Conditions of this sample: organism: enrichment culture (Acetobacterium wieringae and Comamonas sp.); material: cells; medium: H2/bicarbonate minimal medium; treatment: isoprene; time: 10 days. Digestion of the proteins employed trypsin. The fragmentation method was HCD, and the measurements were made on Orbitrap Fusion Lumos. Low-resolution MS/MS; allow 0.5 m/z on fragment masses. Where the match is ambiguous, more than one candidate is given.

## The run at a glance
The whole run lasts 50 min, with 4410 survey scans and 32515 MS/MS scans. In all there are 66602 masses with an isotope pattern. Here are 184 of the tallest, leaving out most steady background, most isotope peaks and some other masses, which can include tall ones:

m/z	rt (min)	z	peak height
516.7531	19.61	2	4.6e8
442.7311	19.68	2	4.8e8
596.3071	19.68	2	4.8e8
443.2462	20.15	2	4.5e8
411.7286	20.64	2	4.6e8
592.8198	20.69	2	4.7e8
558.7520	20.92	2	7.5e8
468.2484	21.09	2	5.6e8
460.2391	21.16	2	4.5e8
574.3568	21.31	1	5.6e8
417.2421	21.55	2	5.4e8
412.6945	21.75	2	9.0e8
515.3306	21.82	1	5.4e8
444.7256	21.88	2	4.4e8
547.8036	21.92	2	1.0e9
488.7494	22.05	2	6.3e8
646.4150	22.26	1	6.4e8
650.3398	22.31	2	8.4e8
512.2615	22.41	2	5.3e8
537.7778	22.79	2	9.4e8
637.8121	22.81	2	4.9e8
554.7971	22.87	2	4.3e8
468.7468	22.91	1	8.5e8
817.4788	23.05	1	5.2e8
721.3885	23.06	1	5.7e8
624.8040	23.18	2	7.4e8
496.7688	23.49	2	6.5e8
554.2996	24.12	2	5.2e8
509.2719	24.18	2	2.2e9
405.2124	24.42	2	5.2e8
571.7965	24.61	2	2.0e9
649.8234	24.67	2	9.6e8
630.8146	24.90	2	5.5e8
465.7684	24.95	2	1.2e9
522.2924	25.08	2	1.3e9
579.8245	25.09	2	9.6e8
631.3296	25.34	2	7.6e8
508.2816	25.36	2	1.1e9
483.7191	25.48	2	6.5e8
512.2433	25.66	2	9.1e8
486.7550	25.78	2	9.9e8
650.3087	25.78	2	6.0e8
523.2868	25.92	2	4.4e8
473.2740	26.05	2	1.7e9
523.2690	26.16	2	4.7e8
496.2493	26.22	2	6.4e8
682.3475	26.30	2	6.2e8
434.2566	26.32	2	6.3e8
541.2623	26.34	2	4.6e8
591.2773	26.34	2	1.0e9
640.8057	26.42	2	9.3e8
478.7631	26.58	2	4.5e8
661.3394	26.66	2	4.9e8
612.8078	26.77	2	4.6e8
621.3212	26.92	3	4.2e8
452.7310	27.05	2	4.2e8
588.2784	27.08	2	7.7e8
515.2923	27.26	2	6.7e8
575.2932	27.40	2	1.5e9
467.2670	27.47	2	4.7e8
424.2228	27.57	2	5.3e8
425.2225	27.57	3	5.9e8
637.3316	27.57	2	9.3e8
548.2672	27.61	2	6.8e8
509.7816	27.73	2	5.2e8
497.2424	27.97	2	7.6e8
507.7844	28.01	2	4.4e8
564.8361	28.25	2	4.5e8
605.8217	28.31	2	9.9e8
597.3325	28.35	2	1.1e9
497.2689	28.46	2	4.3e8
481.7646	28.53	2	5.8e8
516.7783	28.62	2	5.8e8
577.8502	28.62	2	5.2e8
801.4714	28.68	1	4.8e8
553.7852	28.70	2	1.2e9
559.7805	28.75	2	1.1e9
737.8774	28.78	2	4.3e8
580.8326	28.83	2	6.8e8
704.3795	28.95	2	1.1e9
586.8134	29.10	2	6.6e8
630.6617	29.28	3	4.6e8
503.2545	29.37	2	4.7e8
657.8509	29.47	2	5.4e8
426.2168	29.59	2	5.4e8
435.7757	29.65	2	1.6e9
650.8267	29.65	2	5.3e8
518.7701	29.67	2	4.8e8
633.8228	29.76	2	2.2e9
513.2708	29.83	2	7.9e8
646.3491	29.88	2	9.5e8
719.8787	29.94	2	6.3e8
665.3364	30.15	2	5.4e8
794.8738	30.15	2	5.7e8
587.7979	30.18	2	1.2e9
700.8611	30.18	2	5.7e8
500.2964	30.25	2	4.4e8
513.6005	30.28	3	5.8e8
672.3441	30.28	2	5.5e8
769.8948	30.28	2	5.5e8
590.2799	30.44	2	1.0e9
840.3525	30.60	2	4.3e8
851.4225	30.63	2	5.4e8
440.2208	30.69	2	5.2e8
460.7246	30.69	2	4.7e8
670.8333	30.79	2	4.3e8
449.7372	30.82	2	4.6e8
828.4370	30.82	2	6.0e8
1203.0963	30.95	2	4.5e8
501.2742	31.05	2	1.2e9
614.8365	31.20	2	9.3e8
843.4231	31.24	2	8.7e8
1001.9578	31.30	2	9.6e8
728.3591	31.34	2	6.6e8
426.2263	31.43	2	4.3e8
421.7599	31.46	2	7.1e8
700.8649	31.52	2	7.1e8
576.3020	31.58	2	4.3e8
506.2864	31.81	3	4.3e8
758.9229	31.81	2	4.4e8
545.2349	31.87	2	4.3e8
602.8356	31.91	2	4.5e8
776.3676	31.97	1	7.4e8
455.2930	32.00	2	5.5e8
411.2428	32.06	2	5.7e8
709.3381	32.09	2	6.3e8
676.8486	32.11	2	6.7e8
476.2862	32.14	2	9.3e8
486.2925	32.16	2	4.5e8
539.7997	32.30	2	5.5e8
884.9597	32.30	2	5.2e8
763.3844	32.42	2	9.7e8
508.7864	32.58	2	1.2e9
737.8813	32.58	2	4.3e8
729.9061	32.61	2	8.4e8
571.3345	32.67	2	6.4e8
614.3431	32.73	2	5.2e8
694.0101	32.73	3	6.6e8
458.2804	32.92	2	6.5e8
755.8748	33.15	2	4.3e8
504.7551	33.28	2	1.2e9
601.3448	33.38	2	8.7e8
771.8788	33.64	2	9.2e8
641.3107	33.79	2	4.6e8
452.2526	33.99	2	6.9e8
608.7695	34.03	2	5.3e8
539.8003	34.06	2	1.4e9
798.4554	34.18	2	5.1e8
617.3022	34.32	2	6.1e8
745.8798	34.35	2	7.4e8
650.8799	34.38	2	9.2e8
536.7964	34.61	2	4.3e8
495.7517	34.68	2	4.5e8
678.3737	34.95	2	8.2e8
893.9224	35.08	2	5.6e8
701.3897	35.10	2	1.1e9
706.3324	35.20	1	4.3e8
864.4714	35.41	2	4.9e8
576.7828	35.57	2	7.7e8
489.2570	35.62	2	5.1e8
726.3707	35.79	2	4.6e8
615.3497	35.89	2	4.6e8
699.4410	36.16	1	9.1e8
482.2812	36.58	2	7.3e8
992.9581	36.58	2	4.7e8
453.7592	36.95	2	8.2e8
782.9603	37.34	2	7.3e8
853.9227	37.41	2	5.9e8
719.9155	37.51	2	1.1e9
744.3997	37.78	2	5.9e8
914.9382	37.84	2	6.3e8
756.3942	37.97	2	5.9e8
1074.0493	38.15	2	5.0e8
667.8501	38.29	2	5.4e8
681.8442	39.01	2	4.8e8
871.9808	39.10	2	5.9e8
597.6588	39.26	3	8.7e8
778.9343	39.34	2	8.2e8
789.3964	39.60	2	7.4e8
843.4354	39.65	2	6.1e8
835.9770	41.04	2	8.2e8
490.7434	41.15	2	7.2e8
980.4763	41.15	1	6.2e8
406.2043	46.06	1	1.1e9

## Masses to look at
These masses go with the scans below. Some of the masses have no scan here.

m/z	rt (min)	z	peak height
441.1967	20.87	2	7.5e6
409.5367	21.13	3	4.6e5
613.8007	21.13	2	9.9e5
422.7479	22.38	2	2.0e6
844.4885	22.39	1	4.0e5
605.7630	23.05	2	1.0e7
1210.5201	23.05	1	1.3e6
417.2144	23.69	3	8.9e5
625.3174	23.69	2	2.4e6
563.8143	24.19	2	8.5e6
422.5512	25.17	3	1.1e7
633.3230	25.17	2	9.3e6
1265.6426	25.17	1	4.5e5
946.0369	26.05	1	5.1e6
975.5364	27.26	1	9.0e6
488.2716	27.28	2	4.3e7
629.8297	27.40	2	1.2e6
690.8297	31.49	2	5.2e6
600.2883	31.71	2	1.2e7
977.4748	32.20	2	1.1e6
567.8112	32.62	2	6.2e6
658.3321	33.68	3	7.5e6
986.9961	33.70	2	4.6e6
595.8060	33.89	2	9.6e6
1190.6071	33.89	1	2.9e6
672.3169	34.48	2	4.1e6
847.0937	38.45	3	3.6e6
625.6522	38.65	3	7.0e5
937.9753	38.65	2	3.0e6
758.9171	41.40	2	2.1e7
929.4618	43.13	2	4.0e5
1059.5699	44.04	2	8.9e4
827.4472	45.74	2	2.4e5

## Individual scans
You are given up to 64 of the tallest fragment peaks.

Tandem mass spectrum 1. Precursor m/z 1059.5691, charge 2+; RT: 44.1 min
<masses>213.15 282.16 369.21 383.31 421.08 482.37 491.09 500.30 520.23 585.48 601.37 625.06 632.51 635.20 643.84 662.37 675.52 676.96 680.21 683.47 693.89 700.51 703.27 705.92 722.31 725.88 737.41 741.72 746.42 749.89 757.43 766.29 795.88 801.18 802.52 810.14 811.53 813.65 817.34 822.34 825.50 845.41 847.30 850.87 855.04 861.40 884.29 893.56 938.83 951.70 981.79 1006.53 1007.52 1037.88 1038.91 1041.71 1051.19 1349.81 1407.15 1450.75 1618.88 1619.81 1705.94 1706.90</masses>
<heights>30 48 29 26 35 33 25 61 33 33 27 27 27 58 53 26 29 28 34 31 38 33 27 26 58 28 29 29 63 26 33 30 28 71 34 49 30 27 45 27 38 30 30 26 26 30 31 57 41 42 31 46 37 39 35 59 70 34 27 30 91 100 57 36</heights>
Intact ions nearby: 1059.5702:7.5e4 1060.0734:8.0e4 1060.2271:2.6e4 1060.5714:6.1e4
Fragment annotation: y7 (746.42), y8 +F (893.56), y9 +L (1006.53), y11^2 +EI (625.06), y12 +T (1349.81), y13 +T (1450.75), y13^2 (725.88), y15 +PA (1618.88), y15^2 (810.14), y16 +S (1705.94), b2 +IV (213.15), b5 +SLS (500.30), b3-H2O (282.16), b5-H2O (482.37), y6 or y12^2 (675.52), y9+i (1007.52), y15+i (1619.81), y16+i (1706.90)
ID: IVSLSPATTEILFALDQGDK
Confidence: 0.99

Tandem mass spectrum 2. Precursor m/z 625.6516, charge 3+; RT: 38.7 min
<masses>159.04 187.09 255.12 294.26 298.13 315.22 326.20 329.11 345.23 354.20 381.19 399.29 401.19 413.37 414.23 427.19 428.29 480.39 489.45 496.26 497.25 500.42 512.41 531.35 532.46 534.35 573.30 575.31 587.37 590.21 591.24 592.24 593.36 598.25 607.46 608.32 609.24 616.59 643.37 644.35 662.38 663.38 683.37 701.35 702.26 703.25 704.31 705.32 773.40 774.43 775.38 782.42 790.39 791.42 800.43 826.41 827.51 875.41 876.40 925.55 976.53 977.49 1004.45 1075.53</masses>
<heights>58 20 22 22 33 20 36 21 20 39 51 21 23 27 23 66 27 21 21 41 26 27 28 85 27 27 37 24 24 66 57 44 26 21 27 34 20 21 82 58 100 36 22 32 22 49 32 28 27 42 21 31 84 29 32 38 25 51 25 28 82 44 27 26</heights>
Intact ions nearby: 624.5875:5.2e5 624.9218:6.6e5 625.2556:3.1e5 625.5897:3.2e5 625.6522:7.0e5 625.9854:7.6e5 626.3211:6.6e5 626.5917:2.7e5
Fragment annotation: y3 +LGR (345.23), y5 +GE (531.35), y6 +M (662.38), y7 +Q (790.39), y8 +W (976.53), y9 +V (1075.53), y11^2 +GV (616.59), b5 (573.30), b8 +AGV (800.43), b8^2 (401.19), y7-NH3 (773.40), b3-NH3 (326.20), b7-H2O (683.37), b10-H2O^2 (534.35), a3 (315.22), b11^2 or y11-H2O^2 (607.46), b7 or b13^2 (701.35), imm. W (159.04), y5+i (532.46), y6+i (663.38), y7+i (791.42), y8+i (977.49)
ID: QTLETAGVVWQMGELGR
Confidence: 0.99

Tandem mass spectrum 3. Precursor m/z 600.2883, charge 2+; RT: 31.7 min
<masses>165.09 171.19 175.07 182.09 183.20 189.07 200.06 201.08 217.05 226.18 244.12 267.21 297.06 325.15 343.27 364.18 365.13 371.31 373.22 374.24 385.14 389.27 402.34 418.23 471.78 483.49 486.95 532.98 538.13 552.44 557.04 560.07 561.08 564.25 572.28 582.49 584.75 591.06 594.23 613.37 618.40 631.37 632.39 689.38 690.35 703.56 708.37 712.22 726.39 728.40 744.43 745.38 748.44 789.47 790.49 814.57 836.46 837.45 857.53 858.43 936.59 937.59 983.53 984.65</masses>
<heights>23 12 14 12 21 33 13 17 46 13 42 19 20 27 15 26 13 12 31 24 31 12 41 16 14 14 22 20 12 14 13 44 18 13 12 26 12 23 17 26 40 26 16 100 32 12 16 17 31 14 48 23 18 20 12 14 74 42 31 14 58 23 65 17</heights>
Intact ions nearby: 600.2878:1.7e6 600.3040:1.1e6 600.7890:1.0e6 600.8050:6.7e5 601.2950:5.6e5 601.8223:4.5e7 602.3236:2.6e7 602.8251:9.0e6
Fragment annotation: y1 +R (175.07), y4 +AGV (402.34), y6 +TD (618.40), y7 +A (689.38), y8 +F (836.46), y9 +F (983.53), y10^2 +E (557.04), b2 +SE (217.05), b3 +F (364.18), b5-H2O (564.25), a2 (189.07), y7+i (690.35), y8+i (837.45), y9+i (984.65)
ID: SEFFATDAGVR
Confidence: 0.99

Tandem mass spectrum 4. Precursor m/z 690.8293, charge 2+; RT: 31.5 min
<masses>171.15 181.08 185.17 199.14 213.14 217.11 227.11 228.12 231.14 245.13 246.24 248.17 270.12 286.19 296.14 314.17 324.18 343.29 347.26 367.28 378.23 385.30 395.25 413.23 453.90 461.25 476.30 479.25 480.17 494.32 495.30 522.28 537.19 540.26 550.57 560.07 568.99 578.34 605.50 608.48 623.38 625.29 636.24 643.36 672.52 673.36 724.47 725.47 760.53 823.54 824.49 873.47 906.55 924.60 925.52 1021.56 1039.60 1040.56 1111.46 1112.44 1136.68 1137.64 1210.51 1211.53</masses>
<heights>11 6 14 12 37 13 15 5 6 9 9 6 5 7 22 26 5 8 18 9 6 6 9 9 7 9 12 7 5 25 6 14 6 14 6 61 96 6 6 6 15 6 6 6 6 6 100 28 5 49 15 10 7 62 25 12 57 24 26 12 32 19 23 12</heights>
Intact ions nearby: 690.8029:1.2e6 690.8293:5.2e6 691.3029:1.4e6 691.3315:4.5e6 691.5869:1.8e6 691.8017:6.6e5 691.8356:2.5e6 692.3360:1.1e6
Fragment annotation: y2 +VK (246.24), y3 +T (347.26), y4 +F (494.32), y5 +E (623.38), y6 +T (724.47), y7 +V (823.54), y8 +T (924.60), y9 +D (1039.60), y10 +P (1136.68), y10^2 (568.99), b2 +ED (245.13), y4-H2O (476.30), y5-H2O (605.50), y8-H2O (906.55), y8-H2O^2 (453.90), y9-H2O (1021.56), y10-H2O^2 (560.07), b2-H2O (227.11), b3-H2O (324.18), b5-H2O (540.26), a2 (217.11), a3 (314.17), y4+i (495.30), y6+i (725.47), y7+i (824.49), y8+i (925.52), y9+i (1040.56), y10+i (1137.64)
ID: EDPDTVTEFTVK
Confidence: 0.99

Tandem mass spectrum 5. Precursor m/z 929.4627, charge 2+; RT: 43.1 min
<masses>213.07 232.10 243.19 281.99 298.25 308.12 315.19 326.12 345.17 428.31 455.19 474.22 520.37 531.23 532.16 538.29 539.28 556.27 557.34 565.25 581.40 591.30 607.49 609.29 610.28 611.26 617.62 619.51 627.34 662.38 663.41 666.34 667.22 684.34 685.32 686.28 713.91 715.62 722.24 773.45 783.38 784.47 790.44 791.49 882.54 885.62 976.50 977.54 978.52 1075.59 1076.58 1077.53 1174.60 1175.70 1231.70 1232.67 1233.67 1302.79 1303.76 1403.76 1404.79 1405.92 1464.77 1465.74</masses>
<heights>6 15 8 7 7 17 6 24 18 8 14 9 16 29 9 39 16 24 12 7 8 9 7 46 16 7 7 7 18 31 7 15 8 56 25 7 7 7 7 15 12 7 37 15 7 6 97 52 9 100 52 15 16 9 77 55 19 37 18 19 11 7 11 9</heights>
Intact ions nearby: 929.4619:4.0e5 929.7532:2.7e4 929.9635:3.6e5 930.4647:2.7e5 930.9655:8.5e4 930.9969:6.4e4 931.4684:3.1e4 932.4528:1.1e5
Against scan 2, this peptide measures about 17.02 Da lighter. Shared peaks include that scan's y3, y5, y6, y7, y8 and y9. Shifted by that mass: scan 2's b5 to 556.27, b8 to 783.38.
Fragment annotation: y2 +GR (232.10), y3 +L (345.17), y4 +E (474.22), y5 +G (531.23), y6 +M (662.38), y7 +Q (790.44), y8 +W (976.50), y9 +V (1075.59), y10 +V (1174.60), y11 +G (1231.70), y12 +A (1302.79), y13 +T (1403.76), b2 +(pyro)-QT (213.07), b3 +L (326.12), b4 +E (455.19), b5 +T (556.27), b6 +A (627.34), b7 +G (684.34), b8 +V (783.38), b9 +V (882.54), y7-NH3 (773.45), y11-H2O^2 (607.49), b3-H2O (308.12), b6-H2O (609.29), b7-H2O (666.34), a3 (298.25), b5-H2O or y9^2 (538.29), y5+i (532.16), y6+i (663.41), b7+i (685.32), b8+i (784.47), y7+i (791.49), y8+i (977.54), y9+i (1076.58), y10+i (1175.70), y11+i (1232.67), y12+i (1303.76), y13+i (1404.79)
ID: (pyro)-QTLETAGVVWQMGELGR
Confidence: 0.99

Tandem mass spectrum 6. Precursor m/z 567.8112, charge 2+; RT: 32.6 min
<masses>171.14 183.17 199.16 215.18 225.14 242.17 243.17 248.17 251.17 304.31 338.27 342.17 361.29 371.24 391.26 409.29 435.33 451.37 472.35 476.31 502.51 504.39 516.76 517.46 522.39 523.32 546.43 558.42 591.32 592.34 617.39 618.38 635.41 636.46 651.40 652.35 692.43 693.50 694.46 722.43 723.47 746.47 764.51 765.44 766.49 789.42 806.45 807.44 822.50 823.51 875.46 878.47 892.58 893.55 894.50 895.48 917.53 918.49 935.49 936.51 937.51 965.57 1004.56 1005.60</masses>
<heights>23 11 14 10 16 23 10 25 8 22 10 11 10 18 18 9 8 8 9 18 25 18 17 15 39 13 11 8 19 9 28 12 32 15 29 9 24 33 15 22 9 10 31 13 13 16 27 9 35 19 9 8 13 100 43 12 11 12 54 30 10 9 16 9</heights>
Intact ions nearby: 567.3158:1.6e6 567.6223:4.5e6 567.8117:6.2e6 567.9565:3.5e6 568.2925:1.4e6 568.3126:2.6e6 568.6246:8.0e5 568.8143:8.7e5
Fragment annotation: y2 +YR (338.27), y3 +L (451.37), y4 +A (522.39), y5 +E (651.40), y6 +I (764.51), y7 +E (893.55), b2 +LQ (242.17), b3 +E (371.24), y6-H2O (746.47), y8-NH3 (1004.56), b2-NH3 (225.14), y4+i (523.32), y5+i (652.35), y6+i (765.44), y7+i (894.50), y8-NH3+i (1005.60)
ID: LQEIEALYR
Confidence: 0.99

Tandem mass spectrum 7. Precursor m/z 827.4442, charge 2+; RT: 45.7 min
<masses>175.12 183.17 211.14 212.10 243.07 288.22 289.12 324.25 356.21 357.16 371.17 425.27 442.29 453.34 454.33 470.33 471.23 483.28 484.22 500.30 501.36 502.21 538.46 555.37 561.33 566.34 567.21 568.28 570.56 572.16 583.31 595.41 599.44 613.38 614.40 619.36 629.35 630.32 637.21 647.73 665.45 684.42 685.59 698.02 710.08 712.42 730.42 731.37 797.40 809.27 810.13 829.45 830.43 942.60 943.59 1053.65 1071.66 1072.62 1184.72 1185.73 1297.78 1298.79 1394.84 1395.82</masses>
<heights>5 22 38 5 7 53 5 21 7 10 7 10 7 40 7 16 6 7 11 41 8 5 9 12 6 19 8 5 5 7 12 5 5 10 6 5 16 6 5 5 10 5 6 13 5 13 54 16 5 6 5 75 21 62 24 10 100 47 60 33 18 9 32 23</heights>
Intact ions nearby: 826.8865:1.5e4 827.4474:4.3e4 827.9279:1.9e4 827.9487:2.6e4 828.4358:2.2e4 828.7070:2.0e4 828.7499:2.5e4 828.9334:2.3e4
Fragment annotation: y1 +R (175.12), y2 +L (288.22), y4 +PD (500.30), y5 +E (629.35), y6 +T (730.42), y7 +V (829.45), y8 +I (942.60), y9 +E (1071.66), y10 +I (1184.72), y11 +L (1297.78), y12 +P (1394.84), y12^2 (698.02), b4 (357.16), b5 +L (470.33), b6 +I (583.31), b7 +E (712.42), y4-NH3 (483.28), y9-H2O (1053.65), b6-NH3 (566.34), a5 (442.29), a6 (555.37), a7 (684.42), b5+i (471.23), y4+i (501.36), b6-NH3+i (567.21), y5+i (630.32), y6+i (731.37), y7+i (830.43), y8+i (943.59), y9+i (1072.62), y10+i (1185.73), y11+i (1298.79), y12+i (1395.82)
ID: CGVPLIEIVTEPDLR
Confidence: 0.99

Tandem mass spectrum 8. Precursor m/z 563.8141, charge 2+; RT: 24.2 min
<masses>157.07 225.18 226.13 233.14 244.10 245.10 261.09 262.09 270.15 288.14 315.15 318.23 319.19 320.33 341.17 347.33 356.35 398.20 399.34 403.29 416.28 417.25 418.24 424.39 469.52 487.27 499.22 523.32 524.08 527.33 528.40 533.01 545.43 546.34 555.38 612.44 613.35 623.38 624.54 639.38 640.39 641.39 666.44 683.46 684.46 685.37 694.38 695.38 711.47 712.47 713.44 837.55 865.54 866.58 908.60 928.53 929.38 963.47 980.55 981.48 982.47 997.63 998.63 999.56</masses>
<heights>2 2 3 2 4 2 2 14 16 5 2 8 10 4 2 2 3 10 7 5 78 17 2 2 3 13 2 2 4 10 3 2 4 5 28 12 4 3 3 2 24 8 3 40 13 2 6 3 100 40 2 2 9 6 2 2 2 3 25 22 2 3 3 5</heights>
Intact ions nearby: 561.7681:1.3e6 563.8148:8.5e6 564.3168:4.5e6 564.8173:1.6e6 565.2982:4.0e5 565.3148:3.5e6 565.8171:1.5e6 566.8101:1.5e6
Fragment annotation: y2 +DK (262.09), y3 +G (319.19), y4 +P (416.28), y5 +A (487.27), b2 +RI (270.15), b4 +EQ (527.33), b5 +L (640.39), b6 +A (711.47), b8 +PG (865.54), b9 +D (980.55), y4-H2O (398.20), b5-NH3 (623.38), b6-NH3 (694.38), b9-NH3 (963.47), a5 (612.44), a6 (683.46), y4+i (417.25), b4+i (528.40), b5+i (641.39), b6-NH3+i (695.38), b6+i (712.47), b8+i (866.58)
ID: RIEQLAPGDK
Confidence: 0.99

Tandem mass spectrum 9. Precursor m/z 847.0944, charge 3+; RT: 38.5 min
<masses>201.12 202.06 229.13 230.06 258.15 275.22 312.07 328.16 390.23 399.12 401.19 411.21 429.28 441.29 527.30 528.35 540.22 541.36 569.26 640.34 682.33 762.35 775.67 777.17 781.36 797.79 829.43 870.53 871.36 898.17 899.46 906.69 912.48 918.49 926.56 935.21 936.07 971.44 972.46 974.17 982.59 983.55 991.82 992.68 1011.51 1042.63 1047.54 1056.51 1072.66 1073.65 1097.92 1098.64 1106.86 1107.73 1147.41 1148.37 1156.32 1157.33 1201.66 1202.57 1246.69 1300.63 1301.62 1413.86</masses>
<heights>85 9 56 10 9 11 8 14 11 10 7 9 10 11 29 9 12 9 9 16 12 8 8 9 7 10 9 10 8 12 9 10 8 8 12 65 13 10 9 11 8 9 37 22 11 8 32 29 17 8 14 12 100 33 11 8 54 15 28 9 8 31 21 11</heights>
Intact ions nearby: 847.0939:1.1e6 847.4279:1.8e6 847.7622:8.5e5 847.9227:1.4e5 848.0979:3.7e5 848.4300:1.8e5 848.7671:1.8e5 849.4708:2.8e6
Fragment annotation: y2 +QK (275.22), y3 +D (390.23), y4 +H (527.30), y5 +I (640.34), y7 +TE (870.53), y8 +T (971.44), y9 +T (1072.66), y10 +E (1201.66), y11 +V (1300.63), y12 +I (1413.86), y15^2 +FNH (906.69), y16^2 +G (935.21), y17^2 +L (991.82), y18^2 +E (1056.51), y19^2 +T (1106.86), y20^2 +V (1156.32), b2 +DI (229.13), b3 +V (328.16), b4 +T (429.28), y2-NH3 (258.15), y17-H2O^2 (982.59), b4-H2O (411.21), b5-H2O (540.22), a2 (201.12), a4 (401.19), y4+i (528.35), y9+i (1073.65), y10+i (1202.57), y11+i (1301.62)
ID: DIVTELGFNHIVETTTEIHDQK
Confidence: 0.99

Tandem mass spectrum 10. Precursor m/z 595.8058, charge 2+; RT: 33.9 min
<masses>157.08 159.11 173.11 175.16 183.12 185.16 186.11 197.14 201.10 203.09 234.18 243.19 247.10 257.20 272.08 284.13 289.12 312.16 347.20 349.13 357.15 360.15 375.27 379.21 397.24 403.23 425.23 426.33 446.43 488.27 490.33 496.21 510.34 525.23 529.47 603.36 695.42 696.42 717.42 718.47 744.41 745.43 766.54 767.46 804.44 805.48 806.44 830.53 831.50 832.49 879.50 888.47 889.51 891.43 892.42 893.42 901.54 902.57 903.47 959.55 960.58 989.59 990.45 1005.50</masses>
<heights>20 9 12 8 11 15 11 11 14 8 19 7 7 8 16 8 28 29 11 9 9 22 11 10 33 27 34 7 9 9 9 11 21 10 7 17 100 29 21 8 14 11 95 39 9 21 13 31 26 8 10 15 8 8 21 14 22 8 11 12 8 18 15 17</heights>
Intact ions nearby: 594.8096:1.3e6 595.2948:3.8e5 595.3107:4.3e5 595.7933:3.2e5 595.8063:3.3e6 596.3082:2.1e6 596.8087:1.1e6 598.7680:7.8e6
Fragment annotation: y2 +SK (234.18), y3 +L (347.20), y4 +Y (510.34), y6 +GQ (695.42), y7 +A (766.54), y8 +I (879.50), b2 +(pyro)-QA (183.12), b3 +E (312.16), b4 +I (425.23), b5 +A (496.21), a3 (284.13), a4 (397.24), b4+i (426.33), y6+i (696.42), y7+i (767.46)
ID: (pyro)-QAEIAGQYLSK
Confidence: 0.99

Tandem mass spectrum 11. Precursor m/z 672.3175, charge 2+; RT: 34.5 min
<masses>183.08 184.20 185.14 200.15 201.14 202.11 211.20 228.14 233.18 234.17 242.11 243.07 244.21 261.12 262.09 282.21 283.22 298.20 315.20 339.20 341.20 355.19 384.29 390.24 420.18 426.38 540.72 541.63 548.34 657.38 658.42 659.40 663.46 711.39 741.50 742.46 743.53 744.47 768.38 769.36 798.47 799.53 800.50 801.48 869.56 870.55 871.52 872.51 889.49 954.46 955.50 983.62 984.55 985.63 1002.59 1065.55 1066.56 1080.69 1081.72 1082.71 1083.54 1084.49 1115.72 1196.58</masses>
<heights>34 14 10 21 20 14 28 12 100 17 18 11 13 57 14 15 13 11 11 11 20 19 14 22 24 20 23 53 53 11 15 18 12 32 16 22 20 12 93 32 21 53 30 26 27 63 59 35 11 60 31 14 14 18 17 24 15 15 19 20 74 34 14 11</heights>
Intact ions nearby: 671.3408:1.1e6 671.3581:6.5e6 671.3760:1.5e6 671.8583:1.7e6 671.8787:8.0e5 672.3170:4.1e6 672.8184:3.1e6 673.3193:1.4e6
Fragment annotation: y4 (420.18), y6 +GA (548.34), y7 +Y (711.39), y8 +G (768.38), y9 +W (954.46), y10 +E (1083.54), y11 +L (1196.58), b2 +FL (261.12), b3 +E (390.24), y3-H2O (315.20), a2 (233.18), parent-H2O^2 (663.46), y8+i (769.36), y9+i (955.50), y10+i (1084.49)
ID: FLEWGYGASEGK
Confidence: 0.99

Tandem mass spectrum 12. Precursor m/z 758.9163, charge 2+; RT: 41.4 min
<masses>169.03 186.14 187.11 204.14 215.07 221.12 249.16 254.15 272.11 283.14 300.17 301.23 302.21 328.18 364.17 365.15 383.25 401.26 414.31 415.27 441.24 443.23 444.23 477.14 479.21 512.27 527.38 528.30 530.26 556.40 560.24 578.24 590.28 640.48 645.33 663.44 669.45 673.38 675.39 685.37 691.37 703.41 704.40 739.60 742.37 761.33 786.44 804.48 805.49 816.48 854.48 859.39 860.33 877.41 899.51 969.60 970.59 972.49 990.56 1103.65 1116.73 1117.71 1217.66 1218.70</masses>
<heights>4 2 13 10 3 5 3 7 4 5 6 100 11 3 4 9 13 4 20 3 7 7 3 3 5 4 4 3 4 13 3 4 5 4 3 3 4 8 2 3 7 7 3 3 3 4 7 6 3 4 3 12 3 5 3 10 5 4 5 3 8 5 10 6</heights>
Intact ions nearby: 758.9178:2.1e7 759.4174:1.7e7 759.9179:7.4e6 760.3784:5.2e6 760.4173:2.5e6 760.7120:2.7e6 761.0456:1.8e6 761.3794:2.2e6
Fragment annotation: y2 +GK (204.14), y3 +P (301.23), y4 +I (414.31), y5 +L (527.38), y6 +L (640.48), y7 +V (739.60), y8 +D (854.48), y9 +D (969.60), y10 +F (1116.73), y11 +T (1217.66), b2 +EG (187.11), b3 +I (300.17), b4 +T (401.26), b6 +FD (663.44), b8 +DV (877.41), b9 +L (990.56), b10 +L (1103.65), y2-H2O (186.14), b2-H2O (169.03), b4-H2O (383.25), b5-H2O (530.26), b6-H2O (645.33), b8-H2O (859.39), b9-H2O (972.49), a3 (272.11), y4+i (415.27), b8-H2O+i (860.33), y9+i (970.59), y10+i (1117.71), y11+i (1218.70)
ID: EGITFDDVLLIPGK
Confidence: 0.99

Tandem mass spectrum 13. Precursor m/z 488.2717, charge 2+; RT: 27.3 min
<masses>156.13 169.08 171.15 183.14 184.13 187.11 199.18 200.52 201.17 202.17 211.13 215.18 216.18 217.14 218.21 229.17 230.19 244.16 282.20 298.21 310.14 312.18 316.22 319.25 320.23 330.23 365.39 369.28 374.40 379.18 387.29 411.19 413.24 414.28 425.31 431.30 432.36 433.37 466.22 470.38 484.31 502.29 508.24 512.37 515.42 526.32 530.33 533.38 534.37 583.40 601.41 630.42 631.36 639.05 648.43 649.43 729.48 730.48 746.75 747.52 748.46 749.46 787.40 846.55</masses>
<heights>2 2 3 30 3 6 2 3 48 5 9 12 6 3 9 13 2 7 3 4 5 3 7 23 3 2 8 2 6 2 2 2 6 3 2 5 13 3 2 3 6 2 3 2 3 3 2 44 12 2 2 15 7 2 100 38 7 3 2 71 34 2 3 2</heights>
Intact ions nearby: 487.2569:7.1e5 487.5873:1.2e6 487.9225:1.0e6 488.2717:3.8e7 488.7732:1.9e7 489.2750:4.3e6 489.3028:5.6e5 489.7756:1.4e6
Fragment annotation: y2 +AK (218.21), y3 +T (319.25), y4 +L (432.36), y5 +T (533.38), y6 +D (648.43), y7 +V (747.52), y8 +V (846.55), b2 +EV (229.17), y5-H2O (515.42), y6-H2O (630.42), y7-H2O (729.48), y7-H2O^2 (365.39), b2-H2O (211.13), b3-H2O (310.14), b4-H2O (425.31), b5-H2O (526.32), a2 (201.17), y4+i (433.37), y5+i (534.37), y6+i (649.43), y7+i (748.46)
ID: EVVDTLTAK
Confidence: 0.99

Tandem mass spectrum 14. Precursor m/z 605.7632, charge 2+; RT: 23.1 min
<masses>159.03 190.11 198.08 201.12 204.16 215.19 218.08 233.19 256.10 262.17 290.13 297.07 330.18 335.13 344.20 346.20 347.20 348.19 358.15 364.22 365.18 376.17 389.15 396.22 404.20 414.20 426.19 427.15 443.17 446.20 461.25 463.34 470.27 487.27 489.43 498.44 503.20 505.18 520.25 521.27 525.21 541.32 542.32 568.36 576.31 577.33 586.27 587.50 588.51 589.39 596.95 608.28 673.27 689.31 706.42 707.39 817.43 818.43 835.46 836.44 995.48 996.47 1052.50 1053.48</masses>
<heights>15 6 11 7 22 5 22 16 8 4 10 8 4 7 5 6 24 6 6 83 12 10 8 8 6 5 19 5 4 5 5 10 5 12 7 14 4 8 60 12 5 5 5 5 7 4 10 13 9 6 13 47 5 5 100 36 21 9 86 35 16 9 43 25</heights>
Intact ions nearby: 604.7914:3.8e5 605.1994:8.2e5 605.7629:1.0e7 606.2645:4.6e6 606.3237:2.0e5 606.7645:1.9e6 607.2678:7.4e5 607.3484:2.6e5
Fragment annotation: y2 +GK (204.16), y3 +C(cam) (364.22), y4 +V (463.34), y5 +G (520.25), y7 +VS (706.42), y8 +E (835.46), y9 +C(cam) (995.48), y9^2 (498.44), y10 +G (1052.50), b2 +GT (159.03), b4 +GC(cam) (376.17), b5 +E (505.18), y3-H2O (346.20), y3-NH3 (347.20), y4-NH3 (446.20), y5-NH3 (503.20), y7-NH3 (689.31), y8-H2O (817.43), b3-H2O (198.08), b4-H2O (358.15), b5-H2O (487.27), b6-H2O (586.27), b7-H2O (673.27), a6 (576.31), parent-H2O^2 (596.95), y3+i (365.18), y5+i (521.27), y7+i (707.39), y8+i (836.44), y9+i (996.47), y10+i (1053.48)
ID: GTGC(cam)EVSGVC(cam)GK
Confidence: 0.99

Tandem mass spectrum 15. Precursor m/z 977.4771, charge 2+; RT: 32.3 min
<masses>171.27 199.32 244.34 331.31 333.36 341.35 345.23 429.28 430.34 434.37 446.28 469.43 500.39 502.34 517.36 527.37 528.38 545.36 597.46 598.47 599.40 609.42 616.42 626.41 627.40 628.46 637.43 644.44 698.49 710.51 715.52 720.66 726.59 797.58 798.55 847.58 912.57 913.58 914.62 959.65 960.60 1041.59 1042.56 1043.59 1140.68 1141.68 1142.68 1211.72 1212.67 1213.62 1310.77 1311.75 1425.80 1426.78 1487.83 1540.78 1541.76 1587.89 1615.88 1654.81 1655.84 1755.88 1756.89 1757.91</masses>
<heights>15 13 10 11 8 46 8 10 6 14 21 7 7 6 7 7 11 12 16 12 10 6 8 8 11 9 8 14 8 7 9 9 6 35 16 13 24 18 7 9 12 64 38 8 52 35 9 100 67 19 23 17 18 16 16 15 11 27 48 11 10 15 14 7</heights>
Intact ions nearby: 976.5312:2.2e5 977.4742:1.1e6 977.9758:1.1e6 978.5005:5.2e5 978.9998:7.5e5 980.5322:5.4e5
Fragment annotation: y3 +TGR (333.36), y4 +T (434.37), y5 +Y (597.46), y6 +L (710.51), y7 +S (797.58), y8 +D (912.57), y9 +E (1041.59), y10 +V (1140.68), y11 +A (1211.72), y12 +V (1310.77), y13 +D (1425.80), y14 +D (1540.78), y15 +N (1654.81), y16 +T (1755.88), b2 +VV (199.32), b6 (644.44), b9 +VAV (913.58), b6-H2O (626.41), b6-NH3 (627.40), b7-NH3 (726.59), a2 (171.27), a6 (616.42), a7 (715.52), y7+i (798.55), b9+i (914.62), y10+i (1141.68), y11+i (1212.67), y12+i (1311.75), y13+i (1426.78), y14+i (1541.76), y15+i (1655.84), y16+i (1756.89)
ID: VVTNDDVAVEDSLYTTGR
Confidence: 0.99

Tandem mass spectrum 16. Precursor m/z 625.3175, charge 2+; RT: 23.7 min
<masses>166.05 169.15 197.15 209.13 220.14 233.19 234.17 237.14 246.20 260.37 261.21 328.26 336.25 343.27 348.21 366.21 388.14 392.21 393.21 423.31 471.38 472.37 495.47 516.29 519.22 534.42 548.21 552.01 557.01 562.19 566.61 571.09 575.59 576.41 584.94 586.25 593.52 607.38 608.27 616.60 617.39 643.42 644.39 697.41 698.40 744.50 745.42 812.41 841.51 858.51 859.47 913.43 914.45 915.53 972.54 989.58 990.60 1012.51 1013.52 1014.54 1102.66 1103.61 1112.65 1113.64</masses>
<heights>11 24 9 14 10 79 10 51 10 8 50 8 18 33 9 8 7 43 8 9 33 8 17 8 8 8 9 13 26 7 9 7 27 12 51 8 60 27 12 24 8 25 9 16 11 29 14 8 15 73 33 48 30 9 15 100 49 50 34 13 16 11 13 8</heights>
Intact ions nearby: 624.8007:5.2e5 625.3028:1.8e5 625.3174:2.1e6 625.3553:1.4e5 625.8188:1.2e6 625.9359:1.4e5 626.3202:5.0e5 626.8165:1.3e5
Fragment annotation: y2 +VK (246.20), y3 +P (343.27), y4 +K (471.38), y6 +GD (643.42), y7 +T (744.50), y8 +N (858.51), y9 +M (989.58), y9^2 (495.47), y10 +L (1102.66), y10^2 (552.01), b2 +M(ox)L (261.21), b3 +M (392.21), b5 +NT (607.38), y8-NH3 (841.51), y9-NH3 (972.54), a2 (233.19), parent-H2O^2 (616.60), b3+i (393.21), y4+i (472.37), b5+i (608.27), y6+i (644.39), y7+i (745.42), y8+i (859.47), y9+i (990.60)
ID: M(ox)LMNTGDKPVK
Confidence: 0.99

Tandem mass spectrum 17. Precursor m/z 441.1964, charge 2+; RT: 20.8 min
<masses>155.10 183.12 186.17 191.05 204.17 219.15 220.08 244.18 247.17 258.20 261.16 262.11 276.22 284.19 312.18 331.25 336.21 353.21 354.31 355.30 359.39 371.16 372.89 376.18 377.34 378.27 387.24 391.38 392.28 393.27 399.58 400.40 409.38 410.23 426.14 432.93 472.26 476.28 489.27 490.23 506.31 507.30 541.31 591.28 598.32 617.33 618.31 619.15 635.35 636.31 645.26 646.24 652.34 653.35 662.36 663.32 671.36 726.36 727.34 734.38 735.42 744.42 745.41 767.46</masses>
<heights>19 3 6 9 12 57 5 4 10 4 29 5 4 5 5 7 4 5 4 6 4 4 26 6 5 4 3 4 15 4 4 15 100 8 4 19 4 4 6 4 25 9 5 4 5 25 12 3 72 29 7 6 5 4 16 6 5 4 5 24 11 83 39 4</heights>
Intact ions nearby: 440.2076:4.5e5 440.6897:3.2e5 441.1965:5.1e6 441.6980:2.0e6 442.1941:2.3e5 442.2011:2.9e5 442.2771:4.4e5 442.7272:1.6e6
Fragment annotation: y2 +GK (204.17), y3 +G (261.16), y4 +M (392.28), y5 +N (506.31), y6 +E (635.35), y7 +V (734.38), b2 +M(ox)V (247.17), b3 +E (376.18), y2-H2O (186.17), y3-NH3 (244.18), y5-NH3 (489.27), y6-H2O (617.33), b4-H2O (472.26), a2 (219.15), y4+i (393.27), y5+i (507.30), y6+i (636.31)
ID: M(ox)VENMGGK
Confidence: 0.99

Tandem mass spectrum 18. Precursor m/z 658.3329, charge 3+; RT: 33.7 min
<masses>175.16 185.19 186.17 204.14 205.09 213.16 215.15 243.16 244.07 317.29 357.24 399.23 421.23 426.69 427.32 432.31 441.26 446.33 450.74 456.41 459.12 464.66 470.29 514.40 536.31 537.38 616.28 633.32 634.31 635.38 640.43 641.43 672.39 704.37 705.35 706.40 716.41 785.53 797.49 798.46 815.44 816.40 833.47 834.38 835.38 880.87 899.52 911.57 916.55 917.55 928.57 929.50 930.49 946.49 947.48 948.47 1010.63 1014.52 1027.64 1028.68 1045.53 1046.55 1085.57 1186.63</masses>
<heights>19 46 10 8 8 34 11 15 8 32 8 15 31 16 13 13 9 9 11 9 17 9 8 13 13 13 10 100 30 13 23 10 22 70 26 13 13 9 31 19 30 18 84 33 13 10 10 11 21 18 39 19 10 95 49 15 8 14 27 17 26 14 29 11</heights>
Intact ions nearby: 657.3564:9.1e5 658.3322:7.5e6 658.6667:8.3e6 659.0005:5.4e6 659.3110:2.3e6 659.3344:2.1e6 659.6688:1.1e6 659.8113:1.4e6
Fragment annotation: y1 +R (175.16), y3 +MD (421.23), y4 +D (536.31), y5 +P (633.32), y5^2 (317.29), y6 +A (704.37), y7 +E (833.47), y8 +I (946.49), y9 +V (1045.53), y15^2 (880.87), b2 +LV (213.16), b4 +LD (441.26), b7 +KNN (797.49), b7^2 (399.23), b8 +M (928.57), b9 +V (1027.64), y5-NH3 (616.28), a2 (185.19), b9^2 or y9-H2O^2 (514.40), y14-H2O^2 or y7-H2O (815.44), y5+i (634.31), y6+i (705.35), b7+i (798.46), y7+i (834.38), b8+i (929.50), y8+i (947.48), b9+i (1028.68), y9+i (1046.55)
ID: LVLDKNNMVIEAPDMDR
Confidence: 0.99

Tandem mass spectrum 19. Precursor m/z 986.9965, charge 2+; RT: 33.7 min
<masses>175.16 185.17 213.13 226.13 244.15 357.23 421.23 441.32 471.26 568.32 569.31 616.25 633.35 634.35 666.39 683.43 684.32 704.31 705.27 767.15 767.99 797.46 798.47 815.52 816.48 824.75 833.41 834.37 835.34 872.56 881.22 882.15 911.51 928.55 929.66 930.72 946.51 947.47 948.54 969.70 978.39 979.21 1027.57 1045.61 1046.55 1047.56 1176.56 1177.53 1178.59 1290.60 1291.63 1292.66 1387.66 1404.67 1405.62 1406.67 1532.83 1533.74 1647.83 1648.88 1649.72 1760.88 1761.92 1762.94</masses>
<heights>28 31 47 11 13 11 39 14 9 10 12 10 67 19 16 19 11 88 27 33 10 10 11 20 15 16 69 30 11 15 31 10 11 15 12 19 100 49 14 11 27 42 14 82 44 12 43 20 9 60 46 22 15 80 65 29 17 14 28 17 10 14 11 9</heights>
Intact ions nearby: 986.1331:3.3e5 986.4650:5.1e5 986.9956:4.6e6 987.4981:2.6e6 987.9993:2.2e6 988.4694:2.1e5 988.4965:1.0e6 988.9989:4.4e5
Same neutral mass as scan 18, at another charge and at about the same time. Shared peaks include scan 18's y1, y3, y5, y6, y7, y8, y9 and y15^2.
Fragment annotation: y1 +R (175.16), y3 +MD (421.23), y5 +PD (633.35), y6 +A (704.31), y7 +E (833.41), y8 +I (946.51), y9 +V (1045.61), y10 +M (1176.56), y11 +N (1290.60), y12 +N (1404.67), y13 +K (1532.83), y13^2 (767.15), y14 +D (1647.83), y14^2 (824.75), y15 +L (1760.88), y15^2 (881.22), y16^2 +V (930.72), b2 +LV (213.13), b4 +LD (441.32), b5 +K (569.31), b6 +N (683.43), b7 +N (797.46), b8 +M (928.55), b9 +V (1027.57), y5-NH3 (616.25), y12-NH3 (1387.66), b6-NH3 (666.39), b8-NH3 (911.51), a2 (185.17), y14-H2O^2 or y7-H2O (815.52), y5+i (634.35), b6+i (684.32), y6+i (705.27), y7+i (834.37), y8+i (947.47), y9+i (1046.55), y10+i (1177.53), y11+i (1291.63), y12+i (1405.62), y13+i (1533.74), y14+i (1648.88), y15+i (1761.92)
ID: LVLDKNNMVIEAPDMDR
Confidence: 0.99

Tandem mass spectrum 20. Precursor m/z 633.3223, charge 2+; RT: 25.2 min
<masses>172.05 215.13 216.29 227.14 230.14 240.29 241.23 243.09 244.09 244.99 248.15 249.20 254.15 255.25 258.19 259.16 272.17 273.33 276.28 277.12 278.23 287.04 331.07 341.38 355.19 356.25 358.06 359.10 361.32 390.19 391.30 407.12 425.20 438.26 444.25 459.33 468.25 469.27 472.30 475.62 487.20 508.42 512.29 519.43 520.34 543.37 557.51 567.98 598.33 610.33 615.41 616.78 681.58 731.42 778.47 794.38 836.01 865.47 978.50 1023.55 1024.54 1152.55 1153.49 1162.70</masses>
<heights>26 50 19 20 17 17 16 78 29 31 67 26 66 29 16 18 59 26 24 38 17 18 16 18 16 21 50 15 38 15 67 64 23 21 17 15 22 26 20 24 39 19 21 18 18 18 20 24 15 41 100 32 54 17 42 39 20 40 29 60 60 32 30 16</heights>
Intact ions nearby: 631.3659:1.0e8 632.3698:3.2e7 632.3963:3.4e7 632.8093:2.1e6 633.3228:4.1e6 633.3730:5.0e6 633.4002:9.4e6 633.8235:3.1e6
Fragment annotation: y3 +YKK (438.26), y5 +GD (610.33), y6^2 +A (341.38), y7 +L (794.38), y9 +DN (1023.55), y9^2 (512.29), y10 +E (1152.55), b2 +IE (243.09), b3 +D (358.06), b4 +N (472.30), y2-NH3 (258.19), a2 (215.13), a4 (444.25), b3+i (359.10), y10+i (1153.49)
ID: IEDNLAGDYKK
Confidence: 0.99

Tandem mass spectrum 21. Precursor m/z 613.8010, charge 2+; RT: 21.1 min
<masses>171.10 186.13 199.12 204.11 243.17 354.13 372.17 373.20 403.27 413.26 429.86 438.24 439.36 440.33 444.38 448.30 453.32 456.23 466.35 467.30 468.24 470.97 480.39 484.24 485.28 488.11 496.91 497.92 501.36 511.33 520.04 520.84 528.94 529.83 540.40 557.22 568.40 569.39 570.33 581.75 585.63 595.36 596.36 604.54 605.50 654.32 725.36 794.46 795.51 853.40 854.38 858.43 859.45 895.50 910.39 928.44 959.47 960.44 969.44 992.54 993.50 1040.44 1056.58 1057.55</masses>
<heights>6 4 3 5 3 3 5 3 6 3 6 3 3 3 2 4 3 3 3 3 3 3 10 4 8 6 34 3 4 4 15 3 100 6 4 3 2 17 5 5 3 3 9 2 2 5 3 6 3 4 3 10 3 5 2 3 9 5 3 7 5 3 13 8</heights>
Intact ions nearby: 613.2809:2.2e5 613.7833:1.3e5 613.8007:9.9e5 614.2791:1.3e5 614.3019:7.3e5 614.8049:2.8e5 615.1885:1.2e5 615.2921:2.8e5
Fragment annotation: y2 +GK (204.11), y4 +AQ (403.27), y5 +H (540.40), y6 +N (654.32), y8 +GM(ox) (858.43), y9 +T (959.47), y9^2 (480.39), y10 +P (1056.58), y10^2 (528.94), b2 +GI (171.10), b9 (895.50), y2-H2O (186.13), y10-H2O^2 (520.04), y8+i (859.45), y9+i (960.44), y10+i (1057.55)
ID: GIPTGM(ox)NHAQGK
Confidence: 0.99

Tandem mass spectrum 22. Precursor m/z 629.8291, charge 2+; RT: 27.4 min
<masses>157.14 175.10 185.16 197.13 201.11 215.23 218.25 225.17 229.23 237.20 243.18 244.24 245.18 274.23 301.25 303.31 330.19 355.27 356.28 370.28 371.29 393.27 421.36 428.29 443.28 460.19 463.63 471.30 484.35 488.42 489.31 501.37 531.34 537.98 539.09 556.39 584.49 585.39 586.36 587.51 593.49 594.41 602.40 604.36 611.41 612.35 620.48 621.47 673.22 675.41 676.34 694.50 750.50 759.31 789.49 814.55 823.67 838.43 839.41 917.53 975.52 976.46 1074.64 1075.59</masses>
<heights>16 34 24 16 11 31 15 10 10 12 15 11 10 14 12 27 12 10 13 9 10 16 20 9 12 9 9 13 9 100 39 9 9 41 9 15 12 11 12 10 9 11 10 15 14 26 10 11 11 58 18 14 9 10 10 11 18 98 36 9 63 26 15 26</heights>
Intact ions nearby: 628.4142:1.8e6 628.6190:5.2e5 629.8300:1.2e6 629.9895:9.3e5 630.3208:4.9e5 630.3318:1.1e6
Fragment annotation: y1 +R (175.10), y2 +K (303.31), y5 +DGE (604.36), y6 +A (675.41), y7 +Y (838.43), y8 +H (975.52), y8^2 (488.42), y9 +V (1074.64), y9^2 (537.98), y10^2 +L (594.41), b2 +AL (185.16), b4 +VH (421.36), b5 +Y (584.49), y4-H2O (471.30), y5-H2O (586.36), a4 (393.27), a5 (556.39), a2 or y1-H2O (157.14), y6+i (676.34), y7+i (839.41), y8+i (976.46)
ID: ALVHYADGEKR
Confidence: 0.99

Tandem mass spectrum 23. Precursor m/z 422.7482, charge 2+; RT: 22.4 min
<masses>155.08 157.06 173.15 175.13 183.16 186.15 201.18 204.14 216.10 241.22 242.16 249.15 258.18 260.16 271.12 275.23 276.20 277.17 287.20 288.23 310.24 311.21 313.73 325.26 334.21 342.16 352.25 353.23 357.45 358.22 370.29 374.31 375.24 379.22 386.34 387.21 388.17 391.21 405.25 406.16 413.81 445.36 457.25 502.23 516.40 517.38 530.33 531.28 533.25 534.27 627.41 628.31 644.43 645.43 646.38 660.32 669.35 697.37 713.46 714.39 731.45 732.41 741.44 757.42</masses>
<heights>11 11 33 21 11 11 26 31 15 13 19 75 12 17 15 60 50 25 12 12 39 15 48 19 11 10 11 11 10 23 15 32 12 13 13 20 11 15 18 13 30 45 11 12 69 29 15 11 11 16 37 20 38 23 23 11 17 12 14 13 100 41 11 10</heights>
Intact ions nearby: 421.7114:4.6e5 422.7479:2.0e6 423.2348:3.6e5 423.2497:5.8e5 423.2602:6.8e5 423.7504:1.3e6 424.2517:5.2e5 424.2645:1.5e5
Fragment annotation: y2 +GK (204.14), y3 +A (275.23), y4 +V (374.31), y5 +A (445.36), y6 +A (516.40), y7 +Q (644.43), y8 +S (731.45), b2 +LS (201.18), y2-H2O (186.15), y3-NH3 (258.18), y8-H2O (713.46), b2-H2O (183.16), a2 (173.15), parent-H2O^2 (413.81), y4+i (375.24), y6+i (517.38), y8+i (732.41)
ID: LSQAAVAGK
Confidence: 0.98

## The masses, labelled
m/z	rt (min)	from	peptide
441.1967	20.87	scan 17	M(ox)VENMGGK
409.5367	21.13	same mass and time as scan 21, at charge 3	GIPTGM(ox)NHAQGK
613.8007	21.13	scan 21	GIPTGM(ox)NHAQGK
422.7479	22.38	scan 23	LSQAAVAGK
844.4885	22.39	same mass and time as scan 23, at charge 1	LSQAAVAGK
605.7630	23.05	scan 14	GTGC(cam)EVSGVC(cam)GK
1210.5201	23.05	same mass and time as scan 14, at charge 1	GTGC(cam)EVSGVC(cam)GK
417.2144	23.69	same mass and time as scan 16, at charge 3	M(ox)LMNTGDKPVK
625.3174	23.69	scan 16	M(ox)LMNTGDKPVK
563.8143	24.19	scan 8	RIEQLAPGDK
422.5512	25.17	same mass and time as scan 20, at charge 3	IEDNLAGDYKK
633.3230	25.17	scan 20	IEDNLAGDYKK
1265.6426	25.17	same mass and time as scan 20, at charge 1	IEDNLAGDYKK
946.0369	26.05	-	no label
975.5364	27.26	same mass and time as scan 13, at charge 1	EVVDTLTAK
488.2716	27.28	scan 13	EVVDTLTAK
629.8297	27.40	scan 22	ALVHYADGEKR
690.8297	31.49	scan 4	EDPDTVTEFTVK
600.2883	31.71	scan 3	SEFFATDAGVR
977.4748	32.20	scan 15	VVTNDDVAVEDSLYTTGR
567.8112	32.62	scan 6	LQEIEALYR
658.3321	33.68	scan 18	LVLDKNNMVIEAPDMDR
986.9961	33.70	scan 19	LVLDKNNMVIEAPDMDR
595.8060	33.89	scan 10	(pyro)-QAEIAGQYLSK
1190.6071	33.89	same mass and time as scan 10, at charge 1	(pyro)-QAEIAGQYLSK
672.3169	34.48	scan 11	FLEWGYGASEGK
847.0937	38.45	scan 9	DIVTELGFNHIVETTTEIHDQK
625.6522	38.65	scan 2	QTLETAGVVWQMGELGR
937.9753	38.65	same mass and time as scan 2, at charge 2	QTLETAGVVWQMGELGR
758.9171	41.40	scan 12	EGITFDDVLLIPGK
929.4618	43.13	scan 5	(pyro)-QTLETAGVVWQMGELGR
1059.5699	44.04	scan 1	IVSLSPATTEILFALDQGDK
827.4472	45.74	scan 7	CGVPLIEIVTEPDLR